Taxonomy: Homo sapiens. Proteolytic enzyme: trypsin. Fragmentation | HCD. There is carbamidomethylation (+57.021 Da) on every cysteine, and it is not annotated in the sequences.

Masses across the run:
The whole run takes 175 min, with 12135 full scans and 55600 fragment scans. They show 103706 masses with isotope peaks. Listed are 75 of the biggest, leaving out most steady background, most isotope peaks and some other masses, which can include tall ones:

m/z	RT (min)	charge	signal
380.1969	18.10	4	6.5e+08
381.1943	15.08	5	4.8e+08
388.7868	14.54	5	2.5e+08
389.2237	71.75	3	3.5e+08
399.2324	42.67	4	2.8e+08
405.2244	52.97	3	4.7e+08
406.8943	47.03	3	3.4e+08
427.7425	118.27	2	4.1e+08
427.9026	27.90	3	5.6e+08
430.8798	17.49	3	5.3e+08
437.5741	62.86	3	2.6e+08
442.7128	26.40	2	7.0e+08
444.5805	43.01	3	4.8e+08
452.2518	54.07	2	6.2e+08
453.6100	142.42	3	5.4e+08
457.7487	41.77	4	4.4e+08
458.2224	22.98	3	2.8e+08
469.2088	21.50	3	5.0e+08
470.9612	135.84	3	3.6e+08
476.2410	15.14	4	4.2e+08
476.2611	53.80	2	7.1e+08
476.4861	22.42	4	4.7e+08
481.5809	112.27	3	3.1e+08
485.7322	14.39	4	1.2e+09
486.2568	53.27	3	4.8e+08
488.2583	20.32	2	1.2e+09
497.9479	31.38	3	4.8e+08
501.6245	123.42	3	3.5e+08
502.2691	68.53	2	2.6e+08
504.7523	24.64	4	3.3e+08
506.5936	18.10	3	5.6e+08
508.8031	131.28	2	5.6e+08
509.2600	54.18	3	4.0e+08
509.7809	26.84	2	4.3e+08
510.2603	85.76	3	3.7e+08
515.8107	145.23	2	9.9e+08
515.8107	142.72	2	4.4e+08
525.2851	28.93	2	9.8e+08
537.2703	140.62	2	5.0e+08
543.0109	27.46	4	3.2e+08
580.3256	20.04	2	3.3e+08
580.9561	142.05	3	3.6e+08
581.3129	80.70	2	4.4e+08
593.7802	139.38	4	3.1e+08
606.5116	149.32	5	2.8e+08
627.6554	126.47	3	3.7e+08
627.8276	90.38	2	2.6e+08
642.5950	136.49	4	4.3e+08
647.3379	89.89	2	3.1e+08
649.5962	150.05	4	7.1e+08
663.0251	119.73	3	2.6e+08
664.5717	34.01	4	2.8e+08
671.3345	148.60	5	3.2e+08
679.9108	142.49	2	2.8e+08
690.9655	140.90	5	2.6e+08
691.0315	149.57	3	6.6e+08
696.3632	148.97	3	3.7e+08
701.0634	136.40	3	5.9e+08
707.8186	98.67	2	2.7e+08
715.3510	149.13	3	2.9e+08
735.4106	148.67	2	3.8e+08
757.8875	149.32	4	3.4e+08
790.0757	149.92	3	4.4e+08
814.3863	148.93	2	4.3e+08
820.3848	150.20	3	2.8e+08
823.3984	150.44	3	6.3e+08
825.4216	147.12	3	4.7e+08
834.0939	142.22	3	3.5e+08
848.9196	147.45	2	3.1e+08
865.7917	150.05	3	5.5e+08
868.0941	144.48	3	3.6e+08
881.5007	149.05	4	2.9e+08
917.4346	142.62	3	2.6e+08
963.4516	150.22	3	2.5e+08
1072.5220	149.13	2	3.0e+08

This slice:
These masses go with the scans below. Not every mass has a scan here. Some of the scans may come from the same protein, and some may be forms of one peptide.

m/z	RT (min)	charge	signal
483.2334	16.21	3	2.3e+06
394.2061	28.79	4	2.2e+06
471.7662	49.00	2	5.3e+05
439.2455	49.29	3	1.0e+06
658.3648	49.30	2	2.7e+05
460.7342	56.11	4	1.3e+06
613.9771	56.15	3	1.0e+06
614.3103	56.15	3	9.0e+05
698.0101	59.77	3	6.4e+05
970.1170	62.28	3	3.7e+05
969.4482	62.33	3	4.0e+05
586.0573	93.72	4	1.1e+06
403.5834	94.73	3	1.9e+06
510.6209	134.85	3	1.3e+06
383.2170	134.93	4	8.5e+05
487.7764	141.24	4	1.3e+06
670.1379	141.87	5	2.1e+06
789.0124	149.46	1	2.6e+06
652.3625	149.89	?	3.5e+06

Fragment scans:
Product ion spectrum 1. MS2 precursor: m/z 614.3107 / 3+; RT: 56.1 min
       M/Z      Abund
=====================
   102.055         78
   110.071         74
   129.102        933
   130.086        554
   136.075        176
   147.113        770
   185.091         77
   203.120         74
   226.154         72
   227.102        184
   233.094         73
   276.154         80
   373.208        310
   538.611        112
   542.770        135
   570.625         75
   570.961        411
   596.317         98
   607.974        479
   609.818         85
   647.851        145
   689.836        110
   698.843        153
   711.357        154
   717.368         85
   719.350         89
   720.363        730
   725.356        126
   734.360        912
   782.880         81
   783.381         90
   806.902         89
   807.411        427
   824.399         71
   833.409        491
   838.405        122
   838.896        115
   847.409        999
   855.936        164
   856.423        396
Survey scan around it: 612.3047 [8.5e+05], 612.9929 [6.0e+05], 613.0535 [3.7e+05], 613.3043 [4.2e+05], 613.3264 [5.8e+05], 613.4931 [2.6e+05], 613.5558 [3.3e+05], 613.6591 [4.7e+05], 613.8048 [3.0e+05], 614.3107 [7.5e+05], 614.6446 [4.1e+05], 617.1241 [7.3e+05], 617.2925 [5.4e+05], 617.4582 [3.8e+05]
Matched peaks: 147.113 [y1], 276.154 [y2], 373.208 [y3], 647.851 [y11++], 855.936 [y14++], 570.961 [y14+++], 542.770 [b8++], 698.843 [b11++], 734.360 [b12++], 782.880 [b13++], 847.409 [b14++], 129.102 [y1-H2O], 130.086 [y1-NH3], 689.836 [b11-H2O++], 725.356 [b12-H2O++], 838.405 [b14-H2O++], 838.896 [b14-NH3++], 102.055 [a1], 233.094 [a2], 607.974 [precursor-H2O+++], 185.091 [int(PS)], 227.102 [int(PE)], 783.381 [b13++ M+1]
Peptide call: EMERPWVRQPSAPEK picked at isotope +1
How sure: 0.99

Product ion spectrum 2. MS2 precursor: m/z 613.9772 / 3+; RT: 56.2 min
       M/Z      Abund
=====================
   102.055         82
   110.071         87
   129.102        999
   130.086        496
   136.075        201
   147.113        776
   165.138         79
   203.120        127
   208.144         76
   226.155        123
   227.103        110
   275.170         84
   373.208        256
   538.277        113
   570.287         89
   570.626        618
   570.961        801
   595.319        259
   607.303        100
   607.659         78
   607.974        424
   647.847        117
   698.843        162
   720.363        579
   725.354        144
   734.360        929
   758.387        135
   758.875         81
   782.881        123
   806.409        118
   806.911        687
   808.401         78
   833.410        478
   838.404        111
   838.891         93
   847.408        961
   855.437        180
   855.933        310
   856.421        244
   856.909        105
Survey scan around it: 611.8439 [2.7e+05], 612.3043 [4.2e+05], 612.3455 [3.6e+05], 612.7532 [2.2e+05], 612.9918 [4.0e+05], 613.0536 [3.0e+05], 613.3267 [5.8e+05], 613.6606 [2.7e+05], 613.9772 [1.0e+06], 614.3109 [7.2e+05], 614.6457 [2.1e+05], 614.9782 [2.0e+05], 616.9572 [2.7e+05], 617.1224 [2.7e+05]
Matched peaks: 147.113 [y1], 373.208 [y3], 647.847 [y11++], 855.933 [y14++], 570.961 [y14+++], 698.843 [b11++], 734.360 [b12++], 782.881 [b13++], 847.408 [b14++], 129.102 [y1-H2O], 130.086 [y1-NH3], 725.354 [b12-H2O++], 838.404 [b14-H2O++], 838.891 [b14-NH3++], 102.055 [a1], 607.974 [precursor-H2O+++], 227.103 [int(PE)]
Peptide call: EMERPWVRQPSAPEK
How sure: 0.90

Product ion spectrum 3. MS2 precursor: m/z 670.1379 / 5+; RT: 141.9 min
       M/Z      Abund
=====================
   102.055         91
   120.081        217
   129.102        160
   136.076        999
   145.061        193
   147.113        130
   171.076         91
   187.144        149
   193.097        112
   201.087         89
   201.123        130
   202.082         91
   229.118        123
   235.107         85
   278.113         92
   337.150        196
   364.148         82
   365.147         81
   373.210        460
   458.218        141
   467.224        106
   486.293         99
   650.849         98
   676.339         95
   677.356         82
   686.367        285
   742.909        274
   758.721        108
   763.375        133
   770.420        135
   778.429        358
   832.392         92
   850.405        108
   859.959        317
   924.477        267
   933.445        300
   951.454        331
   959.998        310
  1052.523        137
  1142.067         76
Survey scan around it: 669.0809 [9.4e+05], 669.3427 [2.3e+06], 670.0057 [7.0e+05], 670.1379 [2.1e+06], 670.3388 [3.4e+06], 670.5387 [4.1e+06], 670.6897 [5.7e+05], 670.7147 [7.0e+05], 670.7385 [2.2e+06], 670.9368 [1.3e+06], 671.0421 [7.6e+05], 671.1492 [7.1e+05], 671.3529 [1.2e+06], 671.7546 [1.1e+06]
Matched peaks: 147.113 [y1], 373.210 [y3], 486.293 [y4], 650.849 [y11++], 686.367 [y12++], 742.909 [y13++], 778.429 [y14++], 859.959 [y15++], 924.477 [y16++], 959.998 [y17++], 1142.067 [y21++], 676.339 [b6], 763.375 [b7], 850.405 [b8], 951.454 [b9], 129.102 [y1-H2O], 677.356 [y12-H2O++], 832.392 [b8-H2O], 933.445 [b9-H2O], 467.224 [b9-H2O++], 145.061 [a2], 201.087 [int(AE)], 201.123 [int(IS)], 202.082 [int(SGG)], 235.107 [int(YA)], 278.113 [int(GGY)], 364.148 [int(YAE)], 365.147 [int(SGGY)], 102.055 [immonium E], 120.081 [immonium F], 136.076 [immonium Y]
Peptide call: GDRVFTSSTISGGYAEYALAADHTVYKLPEK
How sure: 0.99

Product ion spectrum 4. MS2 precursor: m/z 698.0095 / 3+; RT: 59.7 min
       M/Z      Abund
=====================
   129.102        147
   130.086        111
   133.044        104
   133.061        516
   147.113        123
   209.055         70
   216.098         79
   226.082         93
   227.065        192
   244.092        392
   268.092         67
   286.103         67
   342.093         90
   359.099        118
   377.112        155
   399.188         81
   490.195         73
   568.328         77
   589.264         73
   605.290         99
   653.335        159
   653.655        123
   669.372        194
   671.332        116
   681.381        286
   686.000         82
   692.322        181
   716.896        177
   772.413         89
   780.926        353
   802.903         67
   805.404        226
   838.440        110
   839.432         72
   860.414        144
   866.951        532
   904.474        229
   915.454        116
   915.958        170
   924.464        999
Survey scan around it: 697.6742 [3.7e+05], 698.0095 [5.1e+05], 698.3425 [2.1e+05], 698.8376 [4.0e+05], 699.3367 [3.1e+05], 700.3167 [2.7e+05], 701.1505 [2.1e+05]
Matched peaks: 147.113 [y1], 568.328 [y9++], 681.381 [y11++], 716.896 [y12++], 780.926 [y13++], 838.440 [y14++], 866.951 [y15++], 924.464 [y16++], 244.092 [b2], 129.102 [y1-H2O], 130.086 [y1-NH3], 772.413 [y13-NH3++], 915.454 [y16-H2O++], 915.958 [y16-NH3++], 226.082 [b2-H2O], 227.065 [b2-NH3], 342.093 [b3-NH3], 216.098 [a2]
Peptide call: DQDGDQAPEYRGRTELLK picked at isotope +1
How sure: 0.90

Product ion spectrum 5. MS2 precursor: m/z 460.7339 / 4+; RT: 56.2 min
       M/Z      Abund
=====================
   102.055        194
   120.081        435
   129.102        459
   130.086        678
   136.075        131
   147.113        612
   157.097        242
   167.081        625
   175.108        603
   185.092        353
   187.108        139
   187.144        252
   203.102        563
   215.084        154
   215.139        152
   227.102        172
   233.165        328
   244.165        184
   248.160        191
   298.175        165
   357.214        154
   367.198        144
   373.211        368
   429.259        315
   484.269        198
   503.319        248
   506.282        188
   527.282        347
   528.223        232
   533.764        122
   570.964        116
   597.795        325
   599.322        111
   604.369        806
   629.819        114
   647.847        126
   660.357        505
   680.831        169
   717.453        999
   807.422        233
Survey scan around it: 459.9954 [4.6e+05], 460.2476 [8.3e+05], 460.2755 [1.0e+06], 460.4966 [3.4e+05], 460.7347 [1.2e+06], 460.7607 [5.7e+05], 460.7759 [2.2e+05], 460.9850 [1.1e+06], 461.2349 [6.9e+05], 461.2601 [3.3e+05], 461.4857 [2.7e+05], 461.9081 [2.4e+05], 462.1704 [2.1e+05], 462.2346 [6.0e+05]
Same neutral mass as scan 2, at another charge and at about the same time. Recurring here: scan 2's y1, y3, y11++ and y14+++.
Matched peaks: 147.113 [y1], 373.211 [y3], 187.108 [y3++], 506.282 [y9++], 599.322 [y10++], 647.847 [y11++], 484.269 [y12+++], 527.282 [y13+++], 570.964 [y14+++], 129.102 [y1-H2O], 130.086 [y1-NH3], 528.223 [b4-H2O], 533.764 [b8-H2O++], 597.795 [b9-H2O++], 102.055 [a1]
Peptide call: EMERPWVRQPSAPEK
How sure: 0.99

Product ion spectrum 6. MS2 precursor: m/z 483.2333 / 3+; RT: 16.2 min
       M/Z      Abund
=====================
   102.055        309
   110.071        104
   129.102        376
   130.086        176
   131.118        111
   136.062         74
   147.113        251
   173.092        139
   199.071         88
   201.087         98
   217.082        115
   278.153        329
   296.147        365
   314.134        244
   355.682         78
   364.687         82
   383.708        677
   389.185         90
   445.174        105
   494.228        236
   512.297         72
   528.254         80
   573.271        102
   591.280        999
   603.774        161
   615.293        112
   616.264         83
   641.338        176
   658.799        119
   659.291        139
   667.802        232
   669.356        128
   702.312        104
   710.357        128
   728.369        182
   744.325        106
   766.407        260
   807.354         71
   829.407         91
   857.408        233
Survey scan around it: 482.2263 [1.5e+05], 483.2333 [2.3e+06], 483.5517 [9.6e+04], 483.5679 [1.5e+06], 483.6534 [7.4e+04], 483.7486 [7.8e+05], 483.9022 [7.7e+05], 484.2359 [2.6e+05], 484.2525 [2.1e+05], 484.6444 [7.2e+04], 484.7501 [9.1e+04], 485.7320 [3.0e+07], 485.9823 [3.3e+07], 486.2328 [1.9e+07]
Matched peaks: 147.113 [y1], 278.153 [y2], 494.228 [y4], 591.280 [y5], 296.147 [y5++], 807.354 [y7], 603.774 [y10++], 667.802 [y11++], 512.297 [b4], 641.338 [b5], 728.369 [b6], 364.687 [b6++], 857.408 [b7], 129.102 [y1-H2O], 130.086 [y1-NH3], 389.185 [y3-H2O], 573.271 [y5-H2O], 702.312 [y6-H2O], 658.799 [y11-H2O++], 659.291 [y11-NH3++], 710.357 [b6-H2O], 355.682 [b6-H2O++], 199.071 [int(ES-H2O)], 217.082 [int(ES)], 314.134 [int(SEP)], 445.174 [int(PSEM)], 528.254 [int(QRNE)], 102.055 [immonium E]
Peptide call: LQRNESEPSEMK
How sure: 0.99

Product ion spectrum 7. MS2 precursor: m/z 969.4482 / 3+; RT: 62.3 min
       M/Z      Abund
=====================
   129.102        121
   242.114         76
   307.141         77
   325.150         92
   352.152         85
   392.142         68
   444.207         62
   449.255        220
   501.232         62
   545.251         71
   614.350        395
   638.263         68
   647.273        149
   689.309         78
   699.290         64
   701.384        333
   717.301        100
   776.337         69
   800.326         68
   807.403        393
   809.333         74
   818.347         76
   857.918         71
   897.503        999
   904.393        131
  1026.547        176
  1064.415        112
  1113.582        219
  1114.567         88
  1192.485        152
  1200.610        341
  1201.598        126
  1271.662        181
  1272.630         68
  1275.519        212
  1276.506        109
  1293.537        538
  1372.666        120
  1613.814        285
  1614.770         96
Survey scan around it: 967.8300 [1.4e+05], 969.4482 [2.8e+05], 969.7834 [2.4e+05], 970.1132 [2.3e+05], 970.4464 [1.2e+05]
Matched peaks: 614.350 [y5], 701.384 [y6], 897.503 [y8], 449.255 [y8++], 1026.547 [y9], 1113.582 [y10], 1200.610 [y11], 1271.662 [y12], 1613.814 [y16], 807.403 [y16++], 857.918 [y17++], 444.207 [b4], 545.251 [b5], 689.309 [b7], 776.337 [b8], 904.393 [b9], 1064.415 [b10], 1192.485 [b11], 1293.537 [b12], 647.273 [b12++], 818.347 [b16++], 129.102 [y1-H2O], 1275.519 [b12-H2O], 1276.506 [b12-NH3], 638.263 [b12-H2O++], 809.333 [b16-H2O++], 242.114 [int(PGS)], 501.232 [int(PGSTAS)]
Peptide call: KDAETGSSQCQTPGSTASSEPVSPLQEK
How sure: 0.99

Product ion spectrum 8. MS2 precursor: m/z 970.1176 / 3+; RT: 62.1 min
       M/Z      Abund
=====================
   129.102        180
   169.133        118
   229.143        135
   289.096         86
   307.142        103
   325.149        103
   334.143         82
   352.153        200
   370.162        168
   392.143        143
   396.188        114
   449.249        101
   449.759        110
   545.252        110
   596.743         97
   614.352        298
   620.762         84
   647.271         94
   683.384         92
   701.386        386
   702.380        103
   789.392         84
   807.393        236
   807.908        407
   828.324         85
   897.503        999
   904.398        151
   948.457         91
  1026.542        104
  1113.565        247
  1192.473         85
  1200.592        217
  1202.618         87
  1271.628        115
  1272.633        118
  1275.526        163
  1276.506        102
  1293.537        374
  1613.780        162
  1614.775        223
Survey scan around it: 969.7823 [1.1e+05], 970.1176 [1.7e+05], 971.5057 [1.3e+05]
Matched peaks: 614.352 [y5], 701.386 [y6], 897.503 [y8], 449.249 [y8++], 1026.542 [y9], 1113.565 [y10], 1200.592 [y11], 1271.628 [y12], 1613.780 [y16], 807.393 [y16++], 545.252 [b5], 904.398 [b9], 1192.473 [b11], 596.743 [b11++], 1293.537 [b12], 647.271 [b12++], 129.102 [y1-H2O], 683.384 [y6-H2O], 1275.526 [b12-H2O], 1276.506 [b12-NH3], 289.096 [int(QC)], 1272.633 [y12 M+1], 1614.775 [y16 M+1]
Peptide call: KDAETGSSQCQTPGSTASSEPVSPLQEK picked at isotope +2
How sure: 0.90

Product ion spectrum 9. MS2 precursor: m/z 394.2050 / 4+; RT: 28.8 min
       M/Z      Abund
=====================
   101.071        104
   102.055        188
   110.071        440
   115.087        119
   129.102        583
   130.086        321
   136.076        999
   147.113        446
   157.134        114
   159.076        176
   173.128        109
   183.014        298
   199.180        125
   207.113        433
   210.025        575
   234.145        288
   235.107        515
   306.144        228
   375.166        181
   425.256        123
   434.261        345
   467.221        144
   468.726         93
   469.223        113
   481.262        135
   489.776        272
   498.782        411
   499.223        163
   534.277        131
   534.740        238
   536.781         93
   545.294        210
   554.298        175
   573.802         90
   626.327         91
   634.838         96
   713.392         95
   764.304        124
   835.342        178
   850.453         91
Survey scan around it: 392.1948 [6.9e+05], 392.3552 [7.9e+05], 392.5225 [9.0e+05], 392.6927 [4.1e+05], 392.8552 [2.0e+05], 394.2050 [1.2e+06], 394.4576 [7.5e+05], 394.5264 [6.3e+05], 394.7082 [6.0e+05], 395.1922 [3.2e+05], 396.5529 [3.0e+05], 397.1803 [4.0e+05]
Matched peaks: 147.113 [y1], 434.261 [y7++], 498.782 [y8++], 634.838 [y11++], 235.107 [b2], 306.144 [b3], 129.102 [y1-H2O], 130.086 [y1-NH3], 425.256 [y7-H2O++], 489.776 [y8-H2O++], 554.298 [y9-NH3++], 626.327 [y11-NH3++], 375.166 [b4-H2O], 207.113 [a2], 159.076 [int(AS)], 101.071 [immonium Q], 102.055 [immonium E], 110.071 [immonium H], 136.076 [immonium Y]
Peptide call: YAASGQESLRLNHK
How sure: 0.90

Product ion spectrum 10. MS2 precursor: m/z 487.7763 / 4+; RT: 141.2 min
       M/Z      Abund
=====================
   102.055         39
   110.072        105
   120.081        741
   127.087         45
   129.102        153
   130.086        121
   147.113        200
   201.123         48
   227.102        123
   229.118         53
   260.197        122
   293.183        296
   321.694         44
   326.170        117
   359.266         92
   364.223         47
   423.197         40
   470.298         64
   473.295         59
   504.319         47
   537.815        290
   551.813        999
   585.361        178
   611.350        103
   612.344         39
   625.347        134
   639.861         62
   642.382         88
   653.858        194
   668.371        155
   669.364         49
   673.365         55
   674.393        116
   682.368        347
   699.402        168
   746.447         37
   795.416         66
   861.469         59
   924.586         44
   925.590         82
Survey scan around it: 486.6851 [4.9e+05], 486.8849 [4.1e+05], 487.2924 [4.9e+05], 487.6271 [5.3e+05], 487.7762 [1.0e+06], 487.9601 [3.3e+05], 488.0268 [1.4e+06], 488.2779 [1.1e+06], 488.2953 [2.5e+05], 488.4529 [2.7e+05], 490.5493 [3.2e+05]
Matched peaks: 147.113 [y1], 260.197 [y2], 359.266 [y3], 585.361 [y5], 293.183 [y5++], 642.382 [y6], 321.694 [y6++], 699.402 [y7], 612.344 [y16+++], 364.223 [b6++], 551.813 [b9++], 625.347 [b10++], 653.858 [b11++], 682.368 [b12++], 795.416 [b14++], 129.102 [y1-H2O], 130.086 [y1-NH3], 470.298 [y4-H2O], 673.365 [b12-H2O++], 201.123 [int(EV-CO)], 227.102 [int(PE)], 229.118 [int(EV)], 326.170 [int(PEV)], 102.055 [immonium E], 120.081 [immonium F]
Peptide call: LMRAVRVFEFGGPEVLK
How sure: 0.99

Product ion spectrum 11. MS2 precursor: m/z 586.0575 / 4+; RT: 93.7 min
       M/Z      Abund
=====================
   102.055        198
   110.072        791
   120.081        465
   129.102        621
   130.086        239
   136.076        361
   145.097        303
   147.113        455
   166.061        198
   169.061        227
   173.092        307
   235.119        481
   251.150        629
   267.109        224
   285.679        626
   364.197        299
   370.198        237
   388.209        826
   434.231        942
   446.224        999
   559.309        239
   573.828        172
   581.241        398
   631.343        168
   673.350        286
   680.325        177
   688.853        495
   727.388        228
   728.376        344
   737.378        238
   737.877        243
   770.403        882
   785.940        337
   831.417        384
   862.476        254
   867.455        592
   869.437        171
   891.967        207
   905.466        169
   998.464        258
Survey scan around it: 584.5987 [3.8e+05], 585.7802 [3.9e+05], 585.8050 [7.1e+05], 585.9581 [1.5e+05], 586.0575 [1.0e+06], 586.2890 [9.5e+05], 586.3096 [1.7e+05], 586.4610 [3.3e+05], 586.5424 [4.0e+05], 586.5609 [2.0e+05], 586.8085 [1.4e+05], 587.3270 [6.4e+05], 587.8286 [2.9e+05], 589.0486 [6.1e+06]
Matched peaks: 147.113 [y1], 446.224 [y4], 559.309 [y5], 673.350 [y6], 770.403 [y7], 867.455 [y8], 434.231 [y8++], 251.150 [b2], 388.209 [b3], 727.388 [b6], 364.197 [b6++], 737.378 [b13++], 129.102 [y1-H2O], 130.086 [y1-NH3], 370.198 [b3-H2O], 728.376 [b13-H2O++], 235.119 [int(HP)], 102.055 [immonium E], 110.072 [immonium H], 120.081 [immonium F], 737.877 [b13++ M+1]
Peptide call: LHHPLEFADKSPTPPNLPSDK picked at isotope +1
How sure: 0.90

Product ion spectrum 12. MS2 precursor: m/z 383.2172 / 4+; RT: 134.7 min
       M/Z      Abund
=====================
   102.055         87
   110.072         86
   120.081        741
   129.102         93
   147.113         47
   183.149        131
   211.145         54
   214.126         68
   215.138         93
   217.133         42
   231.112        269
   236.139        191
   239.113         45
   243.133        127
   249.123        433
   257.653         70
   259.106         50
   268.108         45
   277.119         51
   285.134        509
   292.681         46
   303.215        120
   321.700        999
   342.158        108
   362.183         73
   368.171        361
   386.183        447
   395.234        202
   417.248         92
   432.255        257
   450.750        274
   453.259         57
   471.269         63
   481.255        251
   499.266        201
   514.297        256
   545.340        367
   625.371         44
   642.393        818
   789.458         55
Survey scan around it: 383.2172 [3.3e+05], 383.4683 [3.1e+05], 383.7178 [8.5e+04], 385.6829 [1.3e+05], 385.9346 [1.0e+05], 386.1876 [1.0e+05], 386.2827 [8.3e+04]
Matched peaks: 147.113 [y1], 303.215 [y2], 432.255 [y3], 545.340 [y4], 642.393 [y5], 321.700 [y5++], 789.458 [y6], 395.234 [y6++], 285.134 [b2], 386.183 [b3], 499.266 [b4], 129.102 [y1-H2O], 625.371 [y5-NH3], 450.750 [y7-H2O++], 368.171 [b3-H2O], 481.255 [b4-H2O], 471.269 [a4], 183.149 [int(PL-CO)], 211.145 [int(PL)], 215.138 [int(TI)], 239.113 [int(HT)], 243.133 [int(IE)], 249.123 [int(EF-CO)], 259.106 [int(EF-H2O)], 277.119 [int(EF)], 102.055 [immonium E], 110.072 [immonium H], 120.081 [immonium F]
Peptide call: FHTIIEFPLERK
How sure: 0.99

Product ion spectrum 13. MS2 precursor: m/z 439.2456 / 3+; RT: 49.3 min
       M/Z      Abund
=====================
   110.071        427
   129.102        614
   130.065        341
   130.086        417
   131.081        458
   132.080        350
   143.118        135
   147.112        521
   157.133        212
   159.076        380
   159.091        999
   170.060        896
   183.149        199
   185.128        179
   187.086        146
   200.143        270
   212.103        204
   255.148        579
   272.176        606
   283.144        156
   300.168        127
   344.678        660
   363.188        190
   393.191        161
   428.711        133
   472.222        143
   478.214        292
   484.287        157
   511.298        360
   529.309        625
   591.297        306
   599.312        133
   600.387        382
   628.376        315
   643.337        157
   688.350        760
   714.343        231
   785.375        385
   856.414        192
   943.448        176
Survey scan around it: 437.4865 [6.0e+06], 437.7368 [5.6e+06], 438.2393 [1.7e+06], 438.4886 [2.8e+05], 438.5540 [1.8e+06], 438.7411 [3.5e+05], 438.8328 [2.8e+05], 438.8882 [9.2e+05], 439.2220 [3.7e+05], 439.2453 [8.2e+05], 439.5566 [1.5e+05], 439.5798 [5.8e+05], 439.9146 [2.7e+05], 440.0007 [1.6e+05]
Matched peaks: 147.112 [y1], 363.188 [y3], 478.214 [y4], 591.297 [y5], 688.350 [y6], 344.678 [y6++], 529.309 [b5], 628.376 [b6], 129.102 [y1-H2O], 130.086 [y1-NH3], 511.298 [b5-H2O]
Peptide call: ARITSVPLDSEK
How sure: 0.99

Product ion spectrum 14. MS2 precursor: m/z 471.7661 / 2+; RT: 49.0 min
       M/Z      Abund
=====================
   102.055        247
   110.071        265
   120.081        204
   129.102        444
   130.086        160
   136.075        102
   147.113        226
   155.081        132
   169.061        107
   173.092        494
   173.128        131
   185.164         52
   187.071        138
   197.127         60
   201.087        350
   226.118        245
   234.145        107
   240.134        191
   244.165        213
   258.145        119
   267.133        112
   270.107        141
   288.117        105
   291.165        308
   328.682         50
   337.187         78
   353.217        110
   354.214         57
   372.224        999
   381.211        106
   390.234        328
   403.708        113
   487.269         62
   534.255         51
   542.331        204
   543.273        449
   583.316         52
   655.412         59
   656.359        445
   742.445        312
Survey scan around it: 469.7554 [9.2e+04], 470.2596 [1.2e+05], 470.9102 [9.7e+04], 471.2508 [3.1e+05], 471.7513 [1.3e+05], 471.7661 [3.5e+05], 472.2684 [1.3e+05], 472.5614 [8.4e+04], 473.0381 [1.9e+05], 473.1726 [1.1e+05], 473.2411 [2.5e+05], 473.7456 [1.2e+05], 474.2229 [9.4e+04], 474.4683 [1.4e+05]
Matched peaks: 147.113 [y1], 372.224 [y3], 542.331 [y5], 655.412 [y6], 742.445 [y7], 201.087 [b2], 288.117 [b3], 129.102 [y1-H2O], 130.086 [y1-NH3], 258.145 [y2-NH3], 354.214 [y3-H2O], 270.107 [b3-H2O], 173.092 [a2], 102.055 [immonium E]
Peptide call: AESLGIPQK
How sure: 0.99

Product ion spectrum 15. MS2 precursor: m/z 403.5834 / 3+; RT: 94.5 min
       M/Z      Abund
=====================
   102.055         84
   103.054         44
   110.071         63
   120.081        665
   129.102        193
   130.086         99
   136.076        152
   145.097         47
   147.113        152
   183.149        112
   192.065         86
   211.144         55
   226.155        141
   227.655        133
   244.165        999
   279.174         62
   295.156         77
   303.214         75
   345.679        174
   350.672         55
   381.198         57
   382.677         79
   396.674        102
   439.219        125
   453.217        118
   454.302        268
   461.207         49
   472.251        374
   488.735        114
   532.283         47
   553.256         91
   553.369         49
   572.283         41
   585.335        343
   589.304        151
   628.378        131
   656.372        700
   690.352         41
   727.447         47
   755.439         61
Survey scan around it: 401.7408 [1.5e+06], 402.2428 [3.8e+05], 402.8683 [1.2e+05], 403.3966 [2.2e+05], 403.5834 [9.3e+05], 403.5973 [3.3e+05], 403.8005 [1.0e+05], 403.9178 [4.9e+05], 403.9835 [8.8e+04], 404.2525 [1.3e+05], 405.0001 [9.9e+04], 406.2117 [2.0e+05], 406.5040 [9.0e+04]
Matched peaks: 147.113 [y1], 244.165 [y2], 454.302 [y4], 227.655 [y4++], 553.369 [y5], 472.251 [b4], 585.335 [b5], 656.372 [b6], 755.439 [b7], 129.102 [y1-H2O], 130.086 [y1-NH3], 226.155 [y2-H2O], 628.378 [a6], 727.447 [a7], 183.149 [int(PI-CO)], 211.144 [int(PI)]
Peptide call: LRSDIAVPIPK
How sure: 0.99

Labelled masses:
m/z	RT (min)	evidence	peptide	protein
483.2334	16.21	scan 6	LQRNESEPSEMK	ARHGAP32
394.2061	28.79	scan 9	YAASGQESLRLNHK	ARHGAP32
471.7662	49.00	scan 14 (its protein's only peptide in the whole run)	AESLGIPQK	INPP5D (rests on one peptide)
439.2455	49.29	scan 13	ARITSVPLDSEK	ARHGAP32
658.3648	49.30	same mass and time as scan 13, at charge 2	ARITSVPLDSEK	ARHGAP32
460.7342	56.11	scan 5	EMERPWVRQPSAPEK	ARHGAP32
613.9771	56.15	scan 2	EMERPWVRQPSAPEK	ARHGAP32
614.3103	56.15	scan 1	EMERPWVRQPSAPEK picked at isotope +1	ARHGAP32
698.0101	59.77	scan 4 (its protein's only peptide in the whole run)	DQDGDQAPEYRGRTELLK picked at isotope +1	MOG (rests on one peptide)
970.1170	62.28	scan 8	KDAETGSSQCQTPGSTASSEPVSPLQEK picked at isotope +2	ARHGAP32
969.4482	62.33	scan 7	KDAETGSSQCQTPGSTASSEPVSPLQEK	ARHGAP32
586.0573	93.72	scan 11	LHHPLEFADKSPTPPNLPSDK picked at isotope +1	ARHGAP32
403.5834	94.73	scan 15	LRSDIAVPIPK	CRYZ
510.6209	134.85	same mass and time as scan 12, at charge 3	FHTIIEFPLERK	ARHGAP32
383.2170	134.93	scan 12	FHTIIEFPLERK	ARHGAP32
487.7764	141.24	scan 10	LMRAVRVFEFGGPEVLK	CRYZ
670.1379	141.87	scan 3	GDRVFTSSTISGGYAEYALAADHTVYKLPEK	CRYZ
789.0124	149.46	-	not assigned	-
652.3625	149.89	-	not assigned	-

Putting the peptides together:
- Scans 1, 2, 5, 6, 7, 8, 9, 11, 12 and 13: 7 peptides of Rho GTPase-activating protein 32 (ARHGAP32, A7KAX9). These scans cover residues 635-646, 677-688, 834-861, 1164-1175, 1224-1244, 1927-1940 and 1947-1961 of its 2087 residues.
- Scans 3, 10 and 15: 3 peptides of Quinone oxidoreductase (CRYZ, Q08257). These scans cover residues 7-34 and 90-120 of its 329 residues.